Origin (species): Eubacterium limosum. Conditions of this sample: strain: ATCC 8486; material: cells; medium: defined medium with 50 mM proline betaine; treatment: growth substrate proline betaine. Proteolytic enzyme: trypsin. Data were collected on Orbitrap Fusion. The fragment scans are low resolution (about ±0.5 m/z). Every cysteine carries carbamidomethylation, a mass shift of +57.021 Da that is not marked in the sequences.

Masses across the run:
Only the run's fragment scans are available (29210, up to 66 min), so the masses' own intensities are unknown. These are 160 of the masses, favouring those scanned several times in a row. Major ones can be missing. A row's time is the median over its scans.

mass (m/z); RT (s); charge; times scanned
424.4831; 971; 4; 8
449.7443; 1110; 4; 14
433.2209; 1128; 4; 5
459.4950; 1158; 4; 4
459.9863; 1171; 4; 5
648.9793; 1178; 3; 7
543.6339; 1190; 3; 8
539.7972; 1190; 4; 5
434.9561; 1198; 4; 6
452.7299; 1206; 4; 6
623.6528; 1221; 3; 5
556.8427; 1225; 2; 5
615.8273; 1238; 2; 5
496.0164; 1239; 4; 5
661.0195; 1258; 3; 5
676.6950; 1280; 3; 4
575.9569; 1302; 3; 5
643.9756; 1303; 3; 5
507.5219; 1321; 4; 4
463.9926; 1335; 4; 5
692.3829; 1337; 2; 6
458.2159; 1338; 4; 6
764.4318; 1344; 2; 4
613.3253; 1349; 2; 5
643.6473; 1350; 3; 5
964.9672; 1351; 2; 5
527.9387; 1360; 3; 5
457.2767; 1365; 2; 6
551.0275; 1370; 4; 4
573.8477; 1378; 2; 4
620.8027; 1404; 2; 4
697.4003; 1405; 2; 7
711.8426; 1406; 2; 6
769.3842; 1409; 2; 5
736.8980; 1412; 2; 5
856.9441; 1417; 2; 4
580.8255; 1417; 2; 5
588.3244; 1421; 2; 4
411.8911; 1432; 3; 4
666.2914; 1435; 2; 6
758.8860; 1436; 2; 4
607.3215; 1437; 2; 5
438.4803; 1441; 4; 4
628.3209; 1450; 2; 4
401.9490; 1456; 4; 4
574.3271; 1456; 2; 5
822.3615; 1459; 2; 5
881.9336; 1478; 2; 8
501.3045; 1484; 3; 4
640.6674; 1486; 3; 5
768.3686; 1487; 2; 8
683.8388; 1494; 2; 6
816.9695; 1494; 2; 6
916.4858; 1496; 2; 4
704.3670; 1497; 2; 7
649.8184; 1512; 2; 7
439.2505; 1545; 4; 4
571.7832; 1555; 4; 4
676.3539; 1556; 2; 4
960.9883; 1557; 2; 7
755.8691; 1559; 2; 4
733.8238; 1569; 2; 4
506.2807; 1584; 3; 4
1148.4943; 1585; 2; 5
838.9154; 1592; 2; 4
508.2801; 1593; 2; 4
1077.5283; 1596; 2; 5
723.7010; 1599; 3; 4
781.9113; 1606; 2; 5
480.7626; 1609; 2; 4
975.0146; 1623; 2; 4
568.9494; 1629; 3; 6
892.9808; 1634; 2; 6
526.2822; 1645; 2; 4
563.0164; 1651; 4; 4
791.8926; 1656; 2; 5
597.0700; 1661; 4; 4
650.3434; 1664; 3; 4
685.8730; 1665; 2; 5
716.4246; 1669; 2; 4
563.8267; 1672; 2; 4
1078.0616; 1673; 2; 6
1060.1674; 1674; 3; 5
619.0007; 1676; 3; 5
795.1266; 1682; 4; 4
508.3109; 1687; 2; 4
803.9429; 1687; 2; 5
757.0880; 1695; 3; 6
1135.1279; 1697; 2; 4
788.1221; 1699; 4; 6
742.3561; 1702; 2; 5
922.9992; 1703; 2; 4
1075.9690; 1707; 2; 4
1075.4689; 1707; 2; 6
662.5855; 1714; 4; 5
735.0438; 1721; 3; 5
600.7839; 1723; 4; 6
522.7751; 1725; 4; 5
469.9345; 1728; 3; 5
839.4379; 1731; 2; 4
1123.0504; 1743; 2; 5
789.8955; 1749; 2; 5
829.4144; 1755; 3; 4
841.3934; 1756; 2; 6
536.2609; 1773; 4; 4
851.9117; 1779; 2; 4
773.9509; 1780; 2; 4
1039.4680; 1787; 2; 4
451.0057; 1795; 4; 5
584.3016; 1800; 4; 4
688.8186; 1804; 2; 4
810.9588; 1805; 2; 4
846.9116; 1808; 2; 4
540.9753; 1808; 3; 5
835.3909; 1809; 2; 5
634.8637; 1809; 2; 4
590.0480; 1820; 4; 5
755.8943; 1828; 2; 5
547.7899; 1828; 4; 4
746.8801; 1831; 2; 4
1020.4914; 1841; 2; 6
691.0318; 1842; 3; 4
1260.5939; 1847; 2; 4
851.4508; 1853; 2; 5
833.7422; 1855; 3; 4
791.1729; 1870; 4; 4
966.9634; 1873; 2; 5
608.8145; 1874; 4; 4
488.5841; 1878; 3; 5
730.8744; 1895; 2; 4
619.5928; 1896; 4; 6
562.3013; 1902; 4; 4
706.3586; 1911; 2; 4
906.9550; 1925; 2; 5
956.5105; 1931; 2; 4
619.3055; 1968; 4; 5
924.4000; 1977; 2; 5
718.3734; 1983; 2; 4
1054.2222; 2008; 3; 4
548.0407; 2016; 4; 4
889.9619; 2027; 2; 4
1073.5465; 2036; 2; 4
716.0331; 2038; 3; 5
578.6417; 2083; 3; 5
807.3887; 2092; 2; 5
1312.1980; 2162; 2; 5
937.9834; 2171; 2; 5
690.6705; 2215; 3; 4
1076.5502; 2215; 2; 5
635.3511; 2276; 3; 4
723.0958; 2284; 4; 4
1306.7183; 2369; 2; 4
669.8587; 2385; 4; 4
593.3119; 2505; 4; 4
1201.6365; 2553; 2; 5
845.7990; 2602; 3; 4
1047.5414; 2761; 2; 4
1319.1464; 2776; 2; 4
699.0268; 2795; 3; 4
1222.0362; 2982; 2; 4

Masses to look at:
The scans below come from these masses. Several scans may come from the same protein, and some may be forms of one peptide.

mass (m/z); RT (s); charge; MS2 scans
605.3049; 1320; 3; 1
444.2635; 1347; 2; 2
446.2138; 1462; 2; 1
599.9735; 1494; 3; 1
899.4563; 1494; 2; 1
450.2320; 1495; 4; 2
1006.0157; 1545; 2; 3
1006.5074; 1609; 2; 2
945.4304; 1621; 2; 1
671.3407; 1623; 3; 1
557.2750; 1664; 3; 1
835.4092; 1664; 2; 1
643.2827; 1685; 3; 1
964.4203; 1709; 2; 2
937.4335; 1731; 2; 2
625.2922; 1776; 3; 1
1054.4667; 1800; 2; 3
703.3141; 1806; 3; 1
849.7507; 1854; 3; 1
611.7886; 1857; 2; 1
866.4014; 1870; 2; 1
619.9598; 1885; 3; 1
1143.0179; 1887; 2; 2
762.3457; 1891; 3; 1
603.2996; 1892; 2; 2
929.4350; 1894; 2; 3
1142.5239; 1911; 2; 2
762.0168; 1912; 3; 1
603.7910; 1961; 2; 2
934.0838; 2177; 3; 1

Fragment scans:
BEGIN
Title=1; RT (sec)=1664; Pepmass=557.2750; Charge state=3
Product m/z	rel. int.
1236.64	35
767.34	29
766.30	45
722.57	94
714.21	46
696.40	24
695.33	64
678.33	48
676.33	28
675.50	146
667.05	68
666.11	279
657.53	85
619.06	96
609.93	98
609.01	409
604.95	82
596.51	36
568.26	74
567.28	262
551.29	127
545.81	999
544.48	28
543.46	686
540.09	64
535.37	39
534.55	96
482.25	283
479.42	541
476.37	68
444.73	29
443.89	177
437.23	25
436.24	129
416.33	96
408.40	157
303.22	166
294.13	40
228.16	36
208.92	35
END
Proposed sequence: EPLNMQAAHDFIGAR
Estimated probability: 0.99
Runners-up: -
From: Aldehyde ferredoxin oxidoreductase (B2M23_16025, A0AAC9W3R8)
Fragment assignments:
mz,ion
228.16,y2-H2O
303.22,y3
408.40,y7^2+
416.33,y4
436.24,b4-H2O
443.89,y8^2+
479.42,y9^2+
482.25,y13^3+
534.55,y10-H2O^2+
543.46,y10^2+
551.29,prec-H2O^3+
567.28,b5-H2O
609.01,y11^2+
619.06,b11-H2O^2+
666.11,y12^2+
675.50,b12-H2O^2+
678.33,y6
695.33,b6-H2O
722.57,y13^2+
766.30,b7-H2O
1236.64,b11-H2O

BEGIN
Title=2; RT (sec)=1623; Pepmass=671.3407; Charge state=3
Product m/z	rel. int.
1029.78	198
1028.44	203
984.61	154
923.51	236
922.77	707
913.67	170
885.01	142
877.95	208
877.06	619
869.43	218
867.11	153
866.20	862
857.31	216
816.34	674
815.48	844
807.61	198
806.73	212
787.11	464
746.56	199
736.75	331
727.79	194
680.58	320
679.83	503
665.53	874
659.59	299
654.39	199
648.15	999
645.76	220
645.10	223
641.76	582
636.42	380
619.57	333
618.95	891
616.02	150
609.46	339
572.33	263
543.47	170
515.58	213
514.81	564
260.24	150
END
Proposed sequence: APLTGTIGASN[Deamidated]SGGHFGPELK
Estimated probability: 0.98
Runners-up: -
From: Aldehyde ferredoxin oxidoreductase (B2M23_16025, A0AAC9W3R8)
Fragment assignments:
mz,ion
260.24,y2
514.81,y10^2+
543.47,y5
572.33,y11^2+
616.02,y12^2+
636.42,b7-H2O
654.39,b7
665.53,prec-H2O^3+
679.83,y14^2+
736.75,y15^2+
787.11,y16^2+
815.48,y17^2+
866.20,y18^2+
869.43,b10
877.06,b19^2+
913.67,y19-H2O^2+
922.77,y19^2+
923.51,y9-H2O
984.61,b11
1028.44,y10

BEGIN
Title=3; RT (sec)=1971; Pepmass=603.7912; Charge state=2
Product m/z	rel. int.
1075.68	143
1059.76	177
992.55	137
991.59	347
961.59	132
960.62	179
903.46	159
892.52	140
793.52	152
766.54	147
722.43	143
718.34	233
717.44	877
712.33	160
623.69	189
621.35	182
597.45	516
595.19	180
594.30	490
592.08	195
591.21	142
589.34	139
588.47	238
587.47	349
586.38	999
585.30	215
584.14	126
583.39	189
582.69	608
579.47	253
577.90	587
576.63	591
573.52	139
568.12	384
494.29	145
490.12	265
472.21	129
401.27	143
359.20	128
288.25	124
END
Proposed sequence: MN[Deamidated]GWMGQLIR
Estimated probability: 0.98
Runners-up: -
From: Aldehyde ferredoxin oxidoreductase (B2M23_16025, A0AAC9W3R8)
Fragment assignments:
mz,ion
288.25,y2
359.20,y6^2+
401.27,y3
472.21,b4-H2O
490.12,b4
586.38,y5
587.47,y5 13C
594.30,prec-H2O^2+
621.35,b5
717.44,y6
718.34,y6 13C
903.46,y7
960.62,y8
961.59,y8 13C
1075.68,y9

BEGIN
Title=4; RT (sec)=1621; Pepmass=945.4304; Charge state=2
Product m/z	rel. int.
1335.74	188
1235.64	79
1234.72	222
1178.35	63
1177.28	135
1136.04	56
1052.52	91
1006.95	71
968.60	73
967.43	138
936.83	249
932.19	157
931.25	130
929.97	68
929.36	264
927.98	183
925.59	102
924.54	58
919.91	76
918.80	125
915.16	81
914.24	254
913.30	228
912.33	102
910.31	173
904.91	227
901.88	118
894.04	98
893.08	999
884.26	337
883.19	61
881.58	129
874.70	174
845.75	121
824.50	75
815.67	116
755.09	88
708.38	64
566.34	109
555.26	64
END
Proposed sequence: M[Oxidation]IFM[Oxidation]TGPLTGTAASCSGR
Estimated probability: 0.90
Runners-up: -
From: Aldehyde ferredoxin oxidoreductase (B2M23_16025, A0AAC9W3R8)
Fragment assignments:
mz,ion
555.26,b4
566.34,y5
708.38,y7
815.67,y16^2+
936.83,prec-H2O^2+
967.43,y10
968.60,y10 13C
1234.72,y13
1335.74,y14

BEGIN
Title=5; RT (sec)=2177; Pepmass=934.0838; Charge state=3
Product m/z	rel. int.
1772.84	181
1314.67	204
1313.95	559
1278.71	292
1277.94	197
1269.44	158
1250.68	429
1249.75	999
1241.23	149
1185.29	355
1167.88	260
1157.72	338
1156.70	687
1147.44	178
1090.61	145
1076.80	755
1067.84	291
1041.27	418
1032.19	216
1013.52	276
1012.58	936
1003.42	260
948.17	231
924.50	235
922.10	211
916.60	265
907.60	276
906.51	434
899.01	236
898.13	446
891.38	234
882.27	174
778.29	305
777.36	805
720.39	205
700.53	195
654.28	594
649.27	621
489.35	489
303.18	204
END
Proposed sequence: DASDLWGKDVYETTEALEGACGEGAR
Estimated probability: 0.90
Runners-up: -
From: Aldehyde ferredoxin oxidoreductase (B2M23_16025, A0AAC9W3R8)
Fragment assignments:
mz,ion
303.18,y3
489.35,y5
649.27,y6
720.39,y7
777.36,y8
778.29,y8 13C
891.38,b16^2+
898.13,y17-H2O^2+
906.51,y9
907.60,y9 13C
948.17,b17^2+
1012.58,b18^2+
1032.19,b19-H2O^2+
1041.27,b19^2+
1067.84,b20-H2O^2+
1076.80,b20^2+
1090.61,y11
1156.70,b21^2+
1185.29,b22^2+
1249.75,b23^2+
1269.44,b24-H2O^2+ or b24-NH3^2+
1277.94,b24^2+
1313.95,b25^2+

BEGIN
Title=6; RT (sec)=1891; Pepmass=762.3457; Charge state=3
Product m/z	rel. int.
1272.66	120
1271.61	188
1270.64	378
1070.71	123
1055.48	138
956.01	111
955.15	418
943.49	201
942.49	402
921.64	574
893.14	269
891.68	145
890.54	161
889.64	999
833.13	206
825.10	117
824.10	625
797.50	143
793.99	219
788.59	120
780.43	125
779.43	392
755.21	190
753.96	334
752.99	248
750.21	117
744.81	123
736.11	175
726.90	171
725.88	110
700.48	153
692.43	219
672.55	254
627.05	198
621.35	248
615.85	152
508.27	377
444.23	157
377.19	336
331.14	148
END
Proposed sequence: VACIGPTGEQGCLYSAIMN[Deamidated]DK
Estimated probability: 0.95
Runners-up: -
From: Aldehyde ferredoxin oxidoreductase (B2M23_16025, A0AAC9W3R8)
Fragment assignments:
mz,ion
331.14,b3
377.19,y3
444.23,b4
508.27,y4
615.85,b12^2+
621.35,y5
672.55,b13^2+
692.43,y6
744.81,b14-H2O^2+
753.96,b14^2+
779.43,y7
780.43,y7 13C
788.59,b15-H2O^2+
793.99,y14^2+
797.50,b15^2+
824.10,b16-H2O^2+
833.13,b16^2+
889.64,b17^2+
893.14,y16^2+
921.64,y17^2+
942.49,y8
943.49,y8 13C
955.15,b18^2+
1055.48,y9

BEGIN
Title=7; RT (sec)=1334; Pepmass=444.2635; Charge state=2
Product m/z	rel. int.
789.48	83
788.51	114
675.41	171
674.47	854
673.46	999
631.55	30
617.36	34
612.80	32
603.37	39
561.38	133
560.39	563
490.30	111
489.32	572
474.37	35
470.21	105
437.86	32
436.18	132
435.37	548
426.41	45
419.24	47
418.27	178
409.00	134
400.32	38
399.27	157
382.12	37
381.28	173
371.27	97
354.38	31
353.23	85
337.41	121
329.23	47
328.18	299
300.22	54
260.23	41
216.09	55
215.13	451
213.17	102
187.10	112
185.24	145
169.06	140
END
Proposed sequence: VDLAAGTIK
Estimated probability: 0.99
Runners-up: -
From: Aldehyde ferredoxin oxidoreductase (B2M23_16025, A0AAC9W3R8)
Fragment assignments:
mz,ion
187.10,a2
215.13,b2
260.23,y2
300.22,a3
328.18,b3
337.41,y7^2+
371.27,a4
381.28,b4-H2O
382.12,b4-H2O 13C
399.27,b4
418.27,y4
419.24,y4 13C
435.37,prec-H2O^2+
470.21,b5
489.32,y5
490.30,y5 13C
560.39,y6
561.38,y6 13C
673.46,y7
788.51,y8

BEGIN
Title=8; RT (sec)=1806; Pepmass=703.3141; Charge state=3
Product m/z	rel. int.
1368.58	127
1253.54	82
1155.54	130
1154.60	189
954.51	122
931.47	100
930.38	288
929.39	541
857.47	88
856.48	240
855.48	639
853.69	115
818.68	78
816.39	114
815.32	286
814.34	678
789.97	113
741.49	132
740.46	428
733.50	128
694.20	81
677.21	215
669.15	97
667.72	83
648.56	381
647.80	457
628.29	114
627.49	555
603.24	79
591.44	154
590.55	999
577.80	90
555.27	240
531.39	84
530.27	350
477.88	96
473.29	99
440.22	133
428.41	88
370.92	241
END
Proposed sequence: YFCDEVDPQVDPLGPDNK
Estimated probability: 0.90
Runners-up: -
From: Aldehyde ferredoxin oxidoreductase (B2M23_16025, A0AAC9W3R8)
Fragment assignments:
mz,ion
370.92,y7^2+
428.41,y8^2+
473.29,y4
477.88,y9^2+
530.27,y5
531.39,y5 13C
577.80,b9^2+
590.55,y11^2+
627.49,b10^2+
647.80,y12^2+
733.50,b12^2+
740.46,y7
741.49,y7 13C
789.97,b13^2+
814.34,b6
815.32,b6 13C
818.68,b14^2+
855.48,y8
856.48,y8 13C
929.39,b7
930.38,b7 13C
954.51,y9
1154.60,b9
1155.54,b9 13C
1253.54,b10
1368.58,b11

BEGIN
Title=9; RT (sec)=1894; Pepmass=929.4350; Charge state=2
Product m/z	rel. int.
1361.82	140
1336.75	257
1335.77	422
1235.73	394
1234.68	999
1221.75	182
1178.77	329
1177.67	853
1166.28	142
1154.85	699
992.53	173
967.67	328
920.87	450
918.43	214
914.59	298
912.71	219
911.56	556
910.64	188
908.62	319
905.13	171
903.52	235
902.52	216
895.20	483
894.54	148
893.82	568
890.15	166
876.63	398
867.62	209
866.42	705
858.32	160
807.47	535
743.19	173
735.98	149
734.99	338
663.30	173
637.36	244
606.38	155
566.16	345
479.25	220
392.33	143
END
Relative to scan 4, the neutral mass is about 31.99 Da lighter. The peaks in common include scan 4's y5, y10, y13 and y14.
Proposed sequence: MIFMTGPLTGTAASCSGR
Estimated probability: 0.99
Runners-up: -
From: Aldehyde ferredoxin oxidoreductase (B2M23_16025, A0AAC9W3R8)
Fragment assignments:
mz,ion
392.33,b3
479.25,y4
566.16,y5
606.38,b5-H2O
637.36,y6
663.30,b6-H2O
807.47,y16^2+
866.42,y9
920.87,prec-H2O^2+
967.67,y10
992.53,b9
1177.67,y12
1178.77,y12 13C
1221.75,b12
1234.68,y13
1235.73,y13 13C
1335.77,y14
1336.75,y14 13C
1361.82,b14-H2O

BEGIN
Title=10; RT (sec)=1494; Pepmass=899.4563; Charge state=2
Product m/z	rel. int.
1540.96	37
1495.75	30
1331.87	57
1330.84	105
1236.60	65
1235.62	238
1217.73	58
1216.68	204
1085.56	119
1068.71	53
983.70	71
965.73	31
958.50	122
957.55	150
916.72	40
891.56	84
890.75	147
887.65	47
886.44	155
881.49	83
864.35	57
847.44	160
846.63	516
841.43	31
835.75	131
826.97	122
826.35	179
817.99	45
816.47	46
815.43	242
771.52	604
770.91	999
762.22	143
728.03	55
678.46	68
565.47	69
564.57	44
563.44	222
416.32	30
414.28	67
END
Proposed sequence: KEPLNMQAAHDFIGAR
Estimated probability: 0.99
Runners-up: -
From: Aldehyde ferredoxin oxidoreductase (B2M23_16025, A0AAC9W3R8)
Fragment assignments:
mz,ion
416.32,y4
563.44,y5
564.57,y5 13C
565.47,b5-NH3
678.46,y6
762.22,y14-H2O^2+
770.91,y14^2+
815.43,y7
816.47,y7 13C
835.75,y15^2+
841.43,b7
886.44,y8
890.75,prec-H2O^2+
957.55,y9
983.70,b9
1068.71,y10-NH3
1085.56,y10
1216.68,y11
1235.62,b11
1236.60,b11 13C
1330.84,y12
1331.87,y12 13C
1495.75,b13
1540.96,y14

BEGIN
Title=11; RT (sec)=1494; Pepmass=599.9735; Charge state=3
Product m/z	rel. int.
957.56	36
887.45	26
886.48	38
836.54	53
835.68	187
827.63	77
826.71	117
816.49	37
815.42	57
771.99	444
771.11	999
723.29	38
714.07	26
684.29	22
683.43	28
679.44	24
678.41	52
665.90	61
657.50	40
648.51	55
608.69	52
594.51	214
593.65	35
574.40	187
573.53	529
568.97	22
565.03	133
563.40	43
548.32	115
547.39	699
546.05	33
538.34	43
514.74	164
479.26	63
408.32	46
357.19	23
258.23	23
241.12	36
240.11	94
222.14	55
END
Same neutral mass as scan 10, at another charge and at about the same time. Recurring here: that scan's y5, y6, y7, y8, y9, y14^2+ and y15^2+.
Proposed sequence: KEPLNMQAAHDFIGAR
Estimated probability: 0.99
Runners-up: -
From: Aldehyde ferredoxin oxidoreductase (B2M23_16025, A0AAC9W3R8)
Fragment assignments:
mz,ion
240.11,b2-H2O
258.23,b2
408.32,y7^2+
479.26,y9^2+
514.74,y14^3+
563.40,y5
665.90,y12^2+
678.41,y6
679.44,y6 13C
771.11,y14^2+
815.42,y7
816.49,y7 13C
826.71,y15-H2O^2+
835.68,y15^2+
886.48,y8
887.45,y8 13C
957.56,y9

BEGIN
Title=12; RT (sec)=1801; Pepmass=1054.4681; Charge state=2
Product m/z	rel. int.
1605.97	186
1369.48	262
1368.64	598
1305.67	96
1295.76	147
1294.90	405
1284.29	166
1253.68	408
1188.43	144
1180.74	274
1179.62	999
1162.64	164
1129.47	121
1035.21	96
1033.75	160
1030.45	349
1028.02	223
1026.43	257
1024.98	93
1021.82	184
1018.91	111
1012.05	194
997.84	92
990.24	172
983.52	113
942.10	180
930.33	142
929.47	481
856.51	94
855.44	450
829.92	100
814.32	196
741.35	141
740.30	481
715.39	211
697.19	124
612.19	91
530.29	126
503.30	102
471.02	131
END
Same neutral mass as scan 8, at another charge and at about the same time. Shared peaks include that scan's b6, b7, b10, b11, y5, y7 and y8.
Proposed sequence: YFCDEVDPQVDPLGPDNK
Estimated probability: 0.90
Runners-up: -
From: Aldehyde ferredoxin oxidoreductase (B2M23_16025, A0AAC9W3R8)
Fragment assignments:
mz,ion
471.02,b3
530.29,y5
697.19,b5-H2O
715.39,b5
740.30,y7
741.35,y7 13C
814.32,b6
855.44,y8
856.51,y8 13C
929.47,b7
930.33,b7 13C
1026.43,b8
1162.64,y11-NH3
1179.62,y11
1180.74,y11 13C
1253.68,b10
1294.90,y12
1295.76,y12 13C
1368.64,b11
1369.48,b11 13C

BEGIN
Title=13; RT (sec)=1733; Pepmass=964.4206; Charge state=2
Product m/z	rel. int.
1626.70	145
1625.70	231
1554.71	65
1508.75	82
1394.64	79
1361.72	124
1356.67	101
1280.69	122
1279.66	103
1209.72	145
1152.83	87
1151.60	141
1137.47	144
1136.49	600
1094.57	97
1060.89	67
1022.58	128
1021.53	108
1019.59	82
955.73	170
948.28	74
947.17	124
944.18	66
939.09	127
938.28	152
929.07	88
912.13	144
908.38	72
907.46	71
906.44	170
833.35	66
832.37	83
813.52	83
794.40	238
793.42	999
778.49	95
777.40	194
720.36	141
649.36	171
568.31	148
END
Compared with scan 5, the neutral mass is about 872.40 Da lighter. Recurring here: scan 5's y6, y7, y8 and y9.
Proposed sequence: DVYETTEALEGACGEGAR
Estimated probability: 0.90
Runners-up: -
From: Aldehyde ferredoxin oxidoreductase (B2M23_16025, A0AAC9W3R8)
Fragment assignments:
mz,ion
649.36,y6
720.36,y7
777.40,y8
778.49,y8 13C
906.44,y9
907.46,y9 13C
955.73,prec-H2O^2+
1019.59,y10
1022.58,b9
1151.60,b10
1279.66,b12
1625.70,b15
1626.70,b15 13C

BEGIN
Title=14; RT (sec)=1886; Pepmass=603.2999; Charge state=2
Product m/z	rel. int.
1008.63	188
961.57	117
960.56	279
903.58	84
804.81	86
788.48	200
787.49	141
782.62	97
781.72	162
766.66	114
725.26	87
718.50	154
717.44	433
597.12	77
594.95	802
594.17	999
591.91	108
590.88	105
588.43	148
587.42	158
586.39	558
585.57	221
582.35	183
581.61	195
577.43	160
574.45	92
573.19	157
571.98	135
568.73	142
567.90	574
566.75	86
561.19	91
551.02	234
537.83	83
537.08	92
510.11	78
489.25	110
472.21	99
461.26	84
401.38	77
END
Compared with scan 3, the neutral mass is about 0.98 Da lighter. Shared peaks include that scan's y3, y5, y6, y7 and y8.
Proposed sequence: MNGWMGQLIR
Estimated probability: 0.99
Runners-up: -
From: Aldehyde ferredoxin oxidoreductase (B2M23_16025, A0AAC9W3R8)
Fragment assignments:
mz,ion
401.38,y3
461.26,a4
472.21,b4-NH3
489.25,b4
537.83,y9^2+
586.39,y5
587.42,y5 13C
594.17,prec-H2O^2+
717.44,y6
718.50,y6 13C
903.58,y7
960.56,y8
961.57,y8 13C

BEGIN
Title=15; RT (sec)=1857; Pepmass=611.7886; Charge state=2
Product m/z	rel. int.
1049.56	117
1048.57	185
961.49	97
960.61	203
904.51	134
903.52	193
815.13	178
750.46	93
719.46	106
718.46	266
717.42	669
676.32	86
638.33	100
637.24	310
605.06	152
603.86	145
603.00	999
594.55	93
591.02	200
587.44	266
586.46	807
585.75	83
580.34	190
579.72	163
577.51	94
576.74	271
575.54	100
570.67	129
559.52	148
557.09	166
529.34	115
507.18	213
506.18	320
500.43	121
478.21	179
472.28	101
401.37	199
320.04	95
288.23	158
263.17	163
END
Relative to scan 3, this peptide measures about 15.99 Da heavier. Recurring here: scan 3's y2, y3, y5, y6, y7 and y8. Shifted by that mass: scan 3's b4 to 506.18, b5 to 637.24.
Proposed sequence: M[Oxidation]N[Deamidated]GWMGQLIR
Estimated probability: 0.98
Runners-up: -
From: Aldehyde ferredoxin oxidoreductase (B2M23_16025, A0AAC9W3R8)
Fragment assignments:
mz,ion
263.17,b2
288.23,y2
320.04,b3
401.37,y3
478.21,a4
506.18,b4
529.34,y4
586.46,y5
587.44,y5 13C
603.00,prec-H2O^2+
637.24,b5
638.33,b5 13C
676.32,b6-H2O
717.42,y6
718.46,y6 13C
903.52,y7
904.51,y7 13C
960.61,y8
961.49,y8 13C
1048.57,b9
1049.56,b9 13C

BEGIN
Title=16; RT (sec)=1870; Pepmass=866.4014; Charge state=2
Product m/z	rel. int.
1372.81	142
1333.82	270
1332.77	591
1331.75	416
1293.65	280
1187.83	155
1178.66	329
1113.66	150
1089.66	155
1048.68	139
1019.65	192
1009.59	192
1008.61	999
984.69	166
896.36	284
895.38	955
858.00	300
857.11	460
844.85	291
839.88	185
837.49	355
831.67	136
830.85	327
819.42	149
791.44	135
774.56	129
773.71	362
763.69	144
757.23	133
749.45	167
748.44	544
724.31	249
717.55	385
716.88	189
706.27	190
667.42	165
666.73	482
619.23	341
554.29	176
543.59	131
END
Proposed sequence: FAGYDGIIFENQSDR
Estimated probability: 0.99
Runners-up: -
From: Aldehyde ferredoxin oxidoreductase (B2M23_16025, A0AAC9W3R8)
Fragment assignments:
mz,ion
554.29,b5
619.23,y5
706.27,b7-H2O
724.31,b7
748.44,y6
749.45,y6 13C
819.42,b8-H2O
837.49,b8
857.11,prec-H2O^2+
895.38,y7
896.36,y7 13C
984.69,b9
1008.61,y8
1009.59,y8 13C
1113.66,b10
1178.66,y10
1293.65,y11

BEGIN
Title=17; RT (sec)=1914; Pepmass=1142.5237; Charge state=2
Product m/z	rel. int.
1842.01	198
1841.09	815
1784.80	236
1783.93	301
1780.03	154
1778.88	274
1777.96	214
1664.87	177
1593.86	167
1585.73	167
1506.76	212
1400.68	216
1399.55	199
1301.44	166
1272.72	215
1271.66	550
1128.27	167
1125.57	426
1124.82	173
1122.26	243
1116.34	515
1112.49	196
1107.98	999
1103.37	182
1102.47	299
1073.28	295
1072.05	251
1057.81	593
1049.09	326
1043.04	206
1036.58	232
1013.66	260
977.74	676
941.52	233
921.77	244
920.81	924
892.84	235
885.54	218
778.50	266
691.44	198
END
Proposed sequence: VACIGPTGEQGCLYSAIMNDK
Estimated probability: 0.99
Runners-up: -
From: Aldehyde ferredoxin oxidoreductase (B2M23_16025, A0AAC9W3R8)
Fragment assignments:
mz,ion
691.44,y6
778.50,y7
885.54,b9
892.84,y16^2+
920.81,y17^2+
941.52,y8
977.74,y18^2+
1013.66,b10
1036.58,y9-H2O
1057.81,y19^2+
1271.66,y11
1272.72,y11 13C
1506.76,b14
1585.73,y14
1593.86,b15
1664.87,b16
1777.96,b17
1778.88,b17 13C
1783.93,y16
1784.80,y16 13C
1841.09,y17
1842.01,y17 13C

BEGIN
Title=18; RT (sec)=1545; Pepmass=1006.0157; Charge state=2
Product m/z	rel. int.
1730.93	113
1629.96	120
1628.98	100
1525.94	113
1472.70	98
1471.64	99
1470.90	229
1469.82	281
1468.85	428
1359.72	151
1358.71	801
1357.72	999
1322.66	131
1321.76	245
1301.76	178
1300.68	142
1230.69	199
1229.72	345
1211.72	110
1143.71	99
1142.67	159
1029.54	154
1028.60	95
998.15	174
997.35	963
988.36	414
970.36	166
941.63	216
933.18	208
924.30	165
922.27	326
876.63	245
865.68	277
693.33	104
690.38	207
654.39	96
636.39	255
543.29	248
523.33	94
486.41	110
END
Compared with scan 2, this peptide measures about 0.98 Da lighter. The peaks in common include that scan's b7, b19^2+, y5 and y10.
Proposed sequence: APLTGTIGASNSGGHFGPELK
Estimated probability: 0.99
Runners-up: -
From: Aldehyde ferredoxin oxidoreductase (B2M23_16025, A0AAC9W3R8)
Fragment assignments:
mz,ion
486.41,y4
523.33,b6-H2O
543.29,y5
636.39,b7-H2O
654.39,b7
690.38,y6
865.68,y18^2+
876.63,b19^2+
922.27,y19^2+
933.18,b20^2+
941.63,y9
997.35,prec-H2O^2+
1028.60,y10
1142.67,y11
1143.71,y11 13C
1211.72,y12-H2O
1229.72,y12
1230.69,y12 13C
1300.68,y13
1321.76,b15
1322.66,b15 13C
1357.72,y14
1358.71,y14 13C
1468.85,b16
1469.82,b16 13C
1525.94,b17
1628.98,y17
1629.96,y17 13C

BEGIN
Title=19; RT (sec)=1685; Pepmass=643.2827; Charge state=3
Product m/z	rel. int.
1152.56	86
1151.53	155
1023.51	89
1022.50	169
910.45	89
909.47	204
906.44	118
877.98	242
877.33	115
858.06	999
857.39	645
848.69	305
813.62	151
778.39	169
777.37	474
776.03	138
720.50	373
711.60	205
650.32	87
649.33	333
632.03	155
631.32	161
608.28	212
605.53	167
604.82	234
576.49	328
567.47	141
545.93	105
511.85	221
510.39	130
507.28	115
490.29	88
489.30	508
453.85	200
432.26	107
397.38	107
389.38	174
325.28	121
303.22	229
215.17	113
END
Same neutral mass as scan 13, in a different charge state. Shared peaks include that scan's b9, b10, y6, y8 and y9.
Proposed sequence: DVYETTEALEGACGEGAR
Estimated probability: 0.99
Runners-up: -
From: Aldehyde ferredoxin oxidoreductase (B2M23_16025, A0AAC9W3R8)
Fragment assignments:
mz,ion
215.17,b2
303.22,y3
325.28,y6^2+
389.38,y8^2+
432.26,y4
453.85,y9^2+
489.30,y5
490.29,y5 13C
507.28,b4
510.39,y10^2+
511.85,b9^2+
545.93,y11^2+
567.47,b10-H2O^2+
576.49,b10^2+
604.82,b11^2+
608.28,b5
631.32,y6-H2O or b12-H2O^2+
649.33,y6
650.32,y6 13C
711.60,y14^2+ or b13-H2O^2+
720.50,b13^2+
776.03,y15^2+
777.37,y8
778.39,y8 13C
813.62,b15^2+
857.39,y16^2+
877.33,b17^2+
906.44,y9
909.47,b8
910.45,b8 13C
1022.50,b9
1023.51,b9 13C
1151.53,b10
1152.56,b10 13C

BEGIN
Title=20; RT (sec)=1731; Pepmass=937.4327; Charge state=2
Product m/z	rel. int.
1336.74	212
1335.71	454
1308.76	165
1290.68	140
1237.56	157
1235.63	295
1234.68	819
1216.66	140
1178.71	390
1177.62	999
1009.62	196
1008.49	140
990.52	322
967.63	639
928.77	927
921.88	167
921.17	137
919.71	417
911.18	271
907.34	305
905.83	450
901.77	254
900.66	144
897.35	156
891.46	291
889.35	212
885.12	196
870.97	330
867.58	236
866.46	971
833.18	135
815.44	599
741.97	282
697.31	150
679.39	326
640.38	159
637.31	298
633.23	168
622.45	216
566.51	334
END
Against scan 4, this peptide measures about 16.00 Da lighter. The peaks in common include scan 4's y10, y13, y14 and y16^2+.
Proposed sequence: MIFM[Oxidation]TGPLTGTAASCSGR
Estimated probability: 0.95
Runners-up: -
From: Aldehyde ferredoxin oxidoreductase (B2M23_16025, A0AAC9W3R8)
Fragment assignments:
mz,ion
622.45,b5-H2O
637.31,y6
640.38,b5
679.39,b6-H2O
697.31,b6
741.97,y15^2+
815.44,y16^2+
866.46,y9
867.58,y9 13C
928.77,prec-H2O^2+
967.63,y10
990.52,b9-H2O
1008.49,b9
1177.62,y12
1178.71,y12 13C
1216.66,y13-H2O
1234.68,y13
1235.63,y13 13C
1237.56,b12
1290.68,b13-H2O
1308.76,b13
1335.71,y14
1336.74,y14 13C

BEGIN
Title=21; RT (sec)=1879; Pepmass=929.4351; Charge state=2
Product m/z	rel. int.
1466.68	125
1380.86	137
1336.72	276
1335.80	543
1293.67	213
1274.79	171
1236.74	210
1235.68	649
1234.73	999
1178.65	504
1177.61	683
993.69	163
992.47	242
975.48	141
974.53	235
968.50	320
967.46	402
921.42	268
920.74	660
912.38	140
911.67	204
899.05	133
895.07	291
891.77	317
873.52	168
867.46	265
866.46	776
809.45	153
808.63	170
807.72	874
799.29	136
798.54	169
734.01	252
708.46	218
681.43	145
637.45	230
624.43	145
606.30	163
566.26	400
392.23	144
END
Same precursor as scan 9 and at about the same time. Recurring here: that scan's y5, y6, y9, y10, y12, y13, y14 and y16^2+.
Proposed sequence: MIFMTGPLTGTAASCSGR
Estimated probability: 0.99
Runners-up: -
From: Aldehyde ferredoxin oxidoreductase (B2M23_16025, A0AAC9W3R8)
Fragment assignments:
mz,ion
392.23,b3
566.26,y5
606.30,b5-H2O
624.43,b5
637.45,y6
681.43,b6
708.46,y7
734.01,y15^2+
798.54,y16-H2O^2+
807.72,y16^2+
866.46,y9
867.46,y9 13C
873.52,b8-H2O
891.77,b8
920.74,prec-H2O^2+
921.42,prec-NH3^2+
967.46,y10
974.53,b9-H2O
975.48,b9-H2O 13C
992.47,b9
1177.61,y12
1178.65,y12 13C
1234.73,y13
1235.68,y13 13C
1274.79,b13-H2O
1335.80,y14
1336.72,y14 13C
1466.68,y15

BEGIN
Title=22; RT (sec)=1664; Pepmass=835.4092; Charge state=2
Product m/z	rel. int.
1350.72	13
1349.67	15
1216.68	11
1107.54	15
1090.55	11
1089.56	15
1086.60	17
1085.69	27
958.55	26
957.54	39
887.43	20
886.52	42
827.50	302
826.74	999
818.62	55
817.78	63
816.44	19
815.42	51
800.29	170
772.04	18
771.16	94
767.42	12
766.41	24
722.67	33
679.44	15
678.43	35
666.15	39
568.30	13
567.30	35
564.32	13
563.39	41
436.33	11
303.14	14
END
Same neutral mass as scan 1, at another charge and at about the same time. Recurring here: that scan's y6, y12^2+ and y13^2+.
Proposed sequence: EPLNMQAAHDFIGAR
Estimated probability: 0.99
Runners-up: -
From: Aldehyde ferredoxin oxidoreductase (B2M23_16025, A0AAC9W3R8)
Fragment assignments:
mz,ion
563.39,y5
564.32,y5 13C
567.30,b5-H2O
666.15,y12^2+
678.43,y6
679.44,y6 13C
722.67,y13^2+
766.41,b7-H2O
771.16,y14^2+
815.42,y7
816.44,y7 13C
826.74,prec-H2O^2+
886.52,y8
887.43,y8 13C
957.54,y9
958.55,y9 13C
1085.69,y10
1086.60,y10 13C
1089.56,b10-H2O
1107.54,b10
1349.67,b12-H2O

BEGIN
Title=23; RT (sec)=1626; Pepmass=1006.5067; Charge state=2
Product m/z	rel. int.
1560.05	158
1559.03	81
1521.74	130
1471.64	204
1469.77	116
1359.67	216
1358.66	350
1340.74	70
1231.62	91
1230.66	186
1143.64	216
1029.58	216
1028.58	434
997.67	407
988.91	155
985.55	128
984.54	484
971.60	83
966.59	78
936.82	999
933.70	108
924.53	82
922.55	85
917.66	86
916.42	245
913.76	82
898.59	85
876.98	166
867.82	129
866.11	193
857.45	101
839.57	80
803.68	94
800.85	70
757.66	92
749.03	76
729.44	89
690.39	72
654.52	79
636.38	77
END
Same neutral mass as scan 2, at another charge and at about the same time. The peaks in common include that scan's b7, b11, b19^2+, y10, y18^2+ and y19^2+.
Proposed sequence: APLTGTIGASN[Deamidated]SGGHFGPELK
Estimated probability: 0.98
Runners-up: -
From: Aldehyde ferredoxin oxidoreductase (B2M23_16025, A0AAC9W3R8)
Fragment assignments:
mz,ion
636.38,b7-H2O
654.52,b7
690.39,y6
866.11,y18^2+
876.98,b19^2+
922.55,y19^2+
924.53,y9-NH3
933.70,b20^2+
966.59,b11-H2O
984.54,b11
985.55,b11 13C
997.67,prec-H2O^2+
1028.58,y10
1029.58,y10 13C
1143.64,y11
1230.66,y12
1231.62,y12 13C
1340.74,y14-H2O
1358.66,y14
1359.67,y14 13C
1469.77,b16
1471.64,y15

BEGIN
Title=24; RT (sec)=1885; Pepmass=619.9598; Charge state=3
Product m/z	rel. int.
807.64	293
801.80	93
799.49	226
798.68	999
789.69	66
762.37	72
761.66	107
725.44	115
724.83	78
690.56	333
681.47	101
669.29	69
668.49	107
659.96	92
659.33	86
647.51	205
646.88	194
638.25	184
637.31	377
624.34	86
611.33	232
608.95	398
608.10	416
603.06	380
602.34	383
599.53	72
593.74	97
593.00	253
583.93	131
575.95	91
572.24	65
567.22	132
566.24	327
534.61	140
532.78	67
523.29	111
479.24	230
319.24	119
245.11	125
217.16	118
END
The same neutral mass as scan 21, in a different charge state and at about the same time. The peaks in common include scan 21's b5, y5, y6 and y16^2+.
Proposed sequence: MIFMTGPLTGTAASCSGR
Estimated probability: 0.90
Runners-up: -
From: Aldehyde ferredoxin oxidoreductase (B2M23_16025, A0AAC9W3R8)
Fragment assignments:
mz,ion
217.16,a2
245.11,b2
319.24,y3
479.24,y4
523.29,b4
566.24,y5
567.22,y5 13C
575.95,b11^2+
602.34,b12-H2O^2+
611.33,b12^2+
624.34,b5
637.31,y6
638.25,y6 13C
646.88,b13^2+
659.33,y14-H2O^2+
668.49,y14^2+
681.47,b14-H2O^2+ or b6
690.56,b14^2+
724.83,y15-H2O^2+
807.64,y16^2+

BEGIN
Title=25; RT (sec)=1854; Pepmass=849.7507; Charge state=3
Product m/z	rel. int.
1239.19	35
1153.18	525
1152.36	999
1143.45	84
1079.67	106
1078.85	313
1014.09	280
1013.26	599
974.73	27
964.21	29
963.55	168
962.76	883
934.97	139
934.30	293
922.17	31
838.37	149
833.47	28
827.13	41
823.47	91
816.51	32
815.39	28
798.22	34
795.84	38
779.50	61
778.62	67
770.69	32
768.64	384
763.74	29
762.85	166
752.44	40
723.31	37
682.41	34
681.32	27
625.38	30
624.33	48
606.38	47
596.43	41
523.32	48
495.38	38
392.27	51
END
Compared with scan 24, this peptide measures about 689.37 Da heavier. Recurring here: scan 24's b4 and b5. Moved by the same mass, divided by the ion's charge: scan 24's y14^2+ to 1013.26 (y20^2+ here), y16^2+ to 1152.36 (y22^2+ here).
Proposed sequence: MIFMTGPLTGTAASCSGRYEVVAK
Estimated probability: 0.90
Runners-up: -
From: Aldehyde ferredoxin oxidoreductase (B2M23_16025, A0AAC9W3R8)
Fragment assignments:
mz,ion
392.27,b3
523.32,b4
606.38,b5-H2O
624.33,b5
681.32,b6
762.85,y22-H2O^3+ or y22-NH3^3+
768.64,y22^3+
770.69,b15^2+
833.47,b17-H2O^2+
934.30,y18^2+
962.76,y19^2+
1013.26,y20^2+
1078.85,y21^2+
1143.45,y22-H2O^2+ or y22-NH3^2+
1152.36,y22^2+

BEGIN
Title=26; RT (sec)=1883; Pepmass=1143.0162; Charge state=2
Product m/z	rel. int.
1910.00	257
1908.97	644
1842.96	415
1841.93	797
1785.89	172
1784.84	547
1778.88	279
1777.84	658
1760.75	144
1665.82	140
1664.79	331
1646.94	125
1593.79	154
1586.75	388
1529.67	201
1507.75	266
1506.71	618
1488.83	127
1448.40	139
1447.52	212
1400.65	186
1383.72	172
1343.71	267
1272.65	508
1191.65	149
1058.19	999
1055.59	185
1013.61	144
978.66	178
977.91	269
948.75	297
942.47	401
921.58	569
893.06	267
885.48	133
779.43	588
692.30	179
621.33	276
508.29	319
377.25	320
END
Same neutral mass as scan 6, at another charge and at about the same time. The peaks in common include that scan's y4, y5, y6, y7, y8, y9, y16^2+ and y17^2+.
Proposed sequence: VACIGPTGEQGCLYSAIMN[Deamidated]DK
Estimated probability: 0.90
Runners-up: -
From: Aldehyde ferredoxin oxidoreductase (B2M23_16025, A0AAC9W3R8)
Fragment assignments:
mz,ion
377.25,y3
508.29,y4
621.33,y5
692.30,y6
779.43,y7
885.48,b9
893.06,y16^2+
921.58,y17^2+
942.47,y8
977.91,y18^2+
1013.61,b10
1055.59,y9
1058.19,y19^2+
1272.65,y11
1343.71,b13
1383.72,y12-NH3
1400.65,y12
1488.83,b14-H2O
1506.71,b14
1507.75,b14 13C
1529.67,y13
1586.75,y14
1593.79,b15
1664.79,b16
1665.82,b16 13C
1777.84,b17
1778.88,b17 13C
1784.84,y16
1785.89,y16 13C
1841.93,y17
1842.96,y17 13C
1908.97,b18
1910.00,b18 13C

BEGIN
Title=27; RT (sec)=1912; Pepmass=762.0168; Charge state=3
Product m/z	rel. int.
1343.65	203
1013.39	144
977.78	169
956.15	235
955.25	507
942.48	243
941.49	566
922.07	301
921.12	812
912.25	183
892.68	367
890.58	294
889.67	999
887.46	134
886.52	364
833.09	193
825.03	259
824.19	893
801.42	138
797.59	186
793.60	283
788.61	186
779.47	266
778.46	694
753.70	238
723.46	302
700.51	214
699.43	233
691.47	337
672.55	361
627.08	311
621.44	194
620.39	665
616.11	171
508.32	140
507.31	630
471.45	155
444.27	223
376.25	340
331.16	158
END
Same neutral mass as scan 17, in a different charge state and at about the same time. The peaks in common include that scan's y6, y7, y8, y16^2+, y17^2+ and y18^2+.
Proposed sequence: VACIGPTGEQGCLYSAIMNDK
Estimated probability: 0.99
Runners-up: -
From: Aldehyde ferredoxin oxidoreductase (B2M23_16025, A0AAC9W3R8)
Fragment assignments:
mz,ion
331.16,b3
376.25,y3
444.27,b4
471.45,y8^2+
507.31,y4
508.32,y4 13C
616.11,b12^2+
620.39,y5
621.44,y5 13C
672.55,b13^2+
691.47,y6
699.43,b7
778.46,y7
779.47,y7 13C
788.61,b15-H2O^2+
793.60,y14^2+
797.59,b15^2+
824.19,b16-H2O^2+
833.09,b16^2+
889.67,b17^2+
892.68,y16^2+
921.12,y17^2+
941.49,y8
942.48,y8 13C
955.25,b18^2+
977.78,y18^2+
1343.65,b13

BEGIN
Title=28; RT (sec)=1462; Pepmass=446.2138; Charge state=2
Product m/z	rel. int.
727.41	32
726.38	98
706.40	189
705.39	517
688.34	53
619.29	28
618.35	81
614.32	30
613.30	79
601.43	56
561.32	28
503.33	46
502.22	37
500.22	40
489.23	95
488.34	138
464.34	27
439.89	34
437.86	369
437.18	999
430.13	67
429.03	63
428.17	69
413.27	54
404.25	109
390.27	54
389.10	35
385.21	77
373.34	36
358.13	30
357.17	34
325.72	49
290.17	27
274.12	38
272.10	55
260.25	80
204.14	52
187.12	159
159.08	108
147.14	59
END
Proposed sequence: DASDLWGK
Estimated probability: 0.99
Runners-up: -
From: Aldehyde ferredoxin oxidoreductase (B2M23_16025, A0AAC9W3R8)
Fragment assignments:
mz,ion
147.14,y1
187.12,b2
204.14,y2
274.12,b3
389.10,b4
390.27,y3
437.18,prec-H2O^2+
502.22,b5
503.33,y4
618.35,y5
619.29,y5 13C
705.39,y6
706.40,y6 13C

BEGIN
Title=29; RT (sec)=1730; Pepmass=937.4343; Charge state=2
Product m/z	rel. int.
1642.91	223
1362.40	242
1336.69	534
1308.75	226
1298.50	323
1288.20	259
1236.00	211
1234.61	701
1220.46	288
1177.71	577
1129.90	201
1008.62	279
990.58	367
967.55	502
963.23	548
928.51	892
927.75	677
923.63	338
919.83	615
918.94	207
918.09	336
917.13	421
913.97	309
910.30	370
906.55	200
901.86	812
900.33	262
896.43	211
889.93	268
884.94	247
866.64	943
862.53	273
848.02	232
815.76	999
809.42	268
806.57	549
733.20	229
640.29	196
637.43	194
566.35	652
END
Same precursor as scan 20 and at about the same time. Recurring here: scan 20's b9, b13, y6, y9, y10, y12, y13 and y16^2+.
Proposed sequence: MIFM[Oxidation]TGPLTGTAASCSGR
Estimated probability: 0.85
Runners-up: M[Oxidation]IFMTGPLTGTAASCSGR [0.15]
From: Aldehyde ferredoxin oxidoreductase (B2M23_16025, A0AAC9W3R8)
Fragment assignments (top candidate):
mz,ion
566.35,y5
637.43,y6
640.29,b5
809.42,y8
815.76,y16^2+
866.64,y9
928.51,prec-H2O^2+
967.55,y10
990.58,b9-H2O
1008.62,b9
1177.71,y12
1234.61,y13
1308.75,b13
1642.91,b16

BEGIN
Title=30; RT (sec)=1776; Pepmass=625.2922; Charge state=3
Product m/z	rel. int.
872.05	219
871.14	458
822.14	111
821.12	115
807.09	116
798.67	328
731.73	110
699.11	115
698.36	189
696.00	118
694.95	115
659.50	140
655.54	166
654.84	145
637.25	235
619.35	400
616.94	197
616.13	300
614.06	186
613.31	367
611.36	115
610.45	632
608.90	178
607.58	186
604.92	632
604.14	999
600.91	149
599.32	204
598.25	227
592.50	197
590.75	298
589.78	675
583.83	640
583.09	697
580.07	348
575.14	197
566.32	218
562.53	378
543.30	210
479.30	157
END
Against scan 24, this peptide measures about 16.00 Da heavier. Shared peaks include scan 24's y4, y5 and y6. Shifted by that mass, divided by the ion's charge: scan 24's b11^2+ to 583.83, b13^2+ to 654.84, b14^2+ to 698.36.
Proposed sequence: MIFM[Oxidation]TGPLTGTAASCSGR
Estimated probability: 0.60
Runners-up: M[Oxidation]IFMTGPLTGTAASCSGR [0.25]
From: Aldehyde ferredoxin oxidoreductase (B2M23_16025, A0AAC9W3R8)
Fragment assignments (top candidate):
mz,ion
479.30,y4
566.32,y5
583.83,b11^2+
589.78,y12^2+
610.45,b12-H2O^2+
637.25,y6
654.84,b13^2+
698.36,b14^2+

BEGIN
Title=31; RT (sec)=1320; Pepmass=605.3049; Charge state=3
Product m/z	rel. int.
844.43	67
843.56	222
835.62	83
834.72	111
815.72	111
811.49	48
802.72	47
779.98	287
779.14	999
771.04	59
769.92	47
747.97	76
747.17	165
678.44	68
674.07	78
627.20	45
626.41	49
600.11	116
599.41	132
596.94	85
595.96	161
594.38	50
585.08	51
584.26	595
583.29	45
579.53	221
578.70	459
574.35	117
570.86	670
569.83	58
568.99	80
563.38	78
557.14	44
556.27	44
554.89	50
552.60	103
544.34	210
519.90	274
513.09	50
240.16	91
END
Against scan 11, the neutral mass is about 15.99 Da heavier. The peaks in common include that scan's y5, y6 and y7. Moved by the same mass, divided by the ion's charge: scan 11's y12^2+ to 674.07, y14^2+ to 779.14, y14^3+ to 519.90, y15^2+ to 843.56.
Proposed sequence: KEPLNM[Oxidation]QAAHDFIGAR
Estimated probability: 0.90
Runners-up: -
From: Aldehyde ferredoxin oxidoreductase (B2M23_16025, A0AAC9W3R8)
Fragment assignments:
mz,ion
240.16,b2-H2O
519.90,y14^3+
563.38,y5
568.99,b10^2+
599.41,prec-H2O^3+
626.41,b11^2+
674.07,y12^2+
678.44,y6
779.14,y14^2+
811.49,b15-H2O^2+
815.72,y7
834.72,y15-H2O^2+
843.56,y15^2+

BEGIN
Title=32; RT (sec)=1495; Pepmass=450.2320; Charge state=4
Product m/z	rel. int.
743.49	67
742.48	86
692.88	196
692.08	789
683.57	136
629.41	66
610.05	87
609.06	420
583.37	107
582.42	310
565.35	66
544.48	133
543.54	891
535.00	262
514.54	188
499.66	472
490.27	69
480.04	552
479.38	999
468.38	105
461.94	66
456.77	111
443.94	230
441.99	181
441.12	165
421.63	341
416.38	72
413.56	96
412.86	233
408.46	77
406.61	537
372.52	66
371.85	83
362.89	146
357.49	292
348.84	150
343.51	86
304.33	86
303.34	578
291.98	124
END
The same neutral mass as scan 11, at another charge and at about the same time. Shared peaks include scan 11's y7^2+, y9^2+ and y14^3+.
Proposed sequence: KEPLNMQAAHDFIGAR
Estimated probability: 0.99
Runners-up: -
From: Aldehyde ferredoxin oxidoreductase (B2M23_16025, A0AAC9W3R8)
Fragment assignments:
mz,ion
291.98,b5^2+
303.34,y3
357.49,b6^2+
408.46,y7^2+
416.38,y4
421.63,b7^2+
443.94,y8^2+
456.77,b8^2+
468.38,b4
479.38,y9^2+
514.54,y14^3+
543.54,y10^2+
565.35,b5-NH3
582.42,b5
583.37,b5 13C
609.06,y11^2+
692.08,b12^2+

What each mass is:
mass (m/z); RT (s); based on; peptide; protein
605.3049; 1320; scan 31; KEPLNM[Oxidation]QAAHDFIGAR; Aldehyde ferredoxin oxidoreductase (A0AAC9W3R8)
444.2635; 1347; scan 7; VDLAAGTIK; Aldehyde ferredoxin oxidoreductase (A0AAC9W3R8)
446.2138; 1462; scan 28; DASDLWGK; Aldehyde ferredoxin oxidoreductase (A0AAC9W3R8)
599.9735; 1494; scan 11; KEPLNMQAAHDFIGAR; Aldehyde ferredoxin oxidoreductase (A0AAC9W3R8)
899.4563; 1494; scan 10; KEPLNMQAAHDFIGAR; Aldehyde ferredoxin oxidoreductase (A0AAC9W3R8)
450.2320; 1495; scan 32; KEPLNMQAAHDFIGAR; Aldehyde ferredoxin oxidoreductase (A0AAC9W3R8)
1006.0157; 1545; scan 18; APLTGTIGASNSGGHFGPELK; Aldehyde ferredoxin oxidoreductase (A0AAC9W3R8)
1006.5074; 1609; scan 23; APLTGTIGASN[Deamidated]SGGHFGPELK; Aldehyde ferredoxin oxidoreductase (A0AAC9W3R8)
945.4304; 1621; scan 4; M[Oxidation]IFM[Oxidation]TGPLTGTAASCSGR; Aldehyde ferredoxin oxidoreductase (A0AAC9W3R8)
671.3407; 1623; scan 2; APLTGTIGASN[Deamidated]SGGHFGPELK; Aldehyde ferredoxin oxidoreductase (A0AAC9W3R8)
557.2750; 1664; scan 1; EPLNMQAAHDFIGAR; Aldehyde ferredoxin oxidoreductase (A0AAC9W3R8)
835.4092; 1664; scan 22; EPLNMQAAHDFIGAR; Aldehyde ferredoxin oxidoreductase (A0AAC9W3R8)
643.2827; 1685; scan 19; DVYETTEALEGACGEGAR; Aldehyde ferredoxin oxidoreductase (A0AAC9W3R8)
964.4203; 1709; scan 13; DVYETTEALEGACGEGAR; Aldehyde ferredoxin oxidoreductase (A0AAC9W3R8)
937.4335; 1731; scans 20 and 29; MIFM[Oxidation]TGPLTGTAASCSGR; Aldehyde ferredoxin oxidoreductase (A0AAC9W3R8)
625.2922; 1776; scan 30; MIFM[Oxidation]TGPLTGTAASCSGR (site uncertain); Aldehyde ferredoxin oxidoreductase (A0AAC9W3R8)
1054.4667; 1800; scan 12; YFCDEVDPQVDPLGPDNK; Aldehyde ferredoxin oxidoreductase (A0AAC9W3R8)
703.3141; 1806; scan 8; YFCDEVDPQVDPLGPDNK; Aldehyde ferredoxin oxidoreductase (A0AAC9W3R8)
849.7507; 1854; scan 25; MIFMTGPLTGTAASCSGRYEVVAK; Aldehyde ferredoxin oxidoreductase (A0AAC9W3R8)
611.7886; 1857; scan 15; M[Oxidation]N[Deamidated]GWMGQLIR; Aldehyde ferredoxin oxidoreductase (A0AAC9W3R8)
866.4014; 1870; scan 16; FAGYDGIIFENQSDR; Aldehyde ferredoxin oxidoreductase (A0AAC9W3R8)
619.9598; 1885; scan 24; MIFMTGPLTGTAASCSGR; Aldehyde ferredoxin oxidoreductase (A0AAC9W3R8)
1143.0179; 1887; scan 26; VACIGPTGEQGCLYSAIMN[Deamidated]DK; Aldehyde ferredoxin oxidoreductase (A0AAC9W3R8)
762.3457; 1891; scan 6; VACIGPTGEQGCLYSAIMN[Deamidated]DK; Aldehyde ferredoxin oxidoreductase (A0AAC9W3R8)
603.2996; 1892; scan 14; MNGWMGQLIR; Aldehyde ferredoxin oxidoreductase (A0AAC9W3R8)
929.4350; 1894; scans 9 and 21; MIFMTGPLTGTAASCSGR; Aldehyde ferredoxin oxidoreductase (A0AAC9W3R8)
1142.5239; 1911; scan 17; VACIGPTGEQGCLYSAIMNDK; Aldehyde ferredoxin oxidoreductase (A0AAC9W3R8)
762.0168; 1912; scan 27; VACIGPTGEQGCLYSAIMNDK; Aldehyde ferredoxin oxidoreductase (A0AAC9W3R8)
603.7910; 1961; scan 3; MN[Deamidated]GWMGQLIR; Aldehyde ferredoxin oxidoreductase (A0AAC9W3R8)
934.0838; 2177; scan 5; DASDLWGKDVYETTEALEGACGEGAR; Aldehyde ferredoxin oxidoreductase (A0AAC9W3R8)

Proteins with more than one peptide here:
- Scans 1, 2, 3, 4, 5, 6, 7, 8, 9, 10, 11, 12, 13, 14, 15, 16, 17, 18, 19, 20, 21, 22, 23, 24, 25, 26, 27, 28, 29, 30, 31 and 32: 13 peptides of Aldehyde ferredoxin oxidoreductase (B2M23_16025, A0AAC9W3R8). These scans cover residues 1-35, 41-118 and 133-179 of its 598 residues.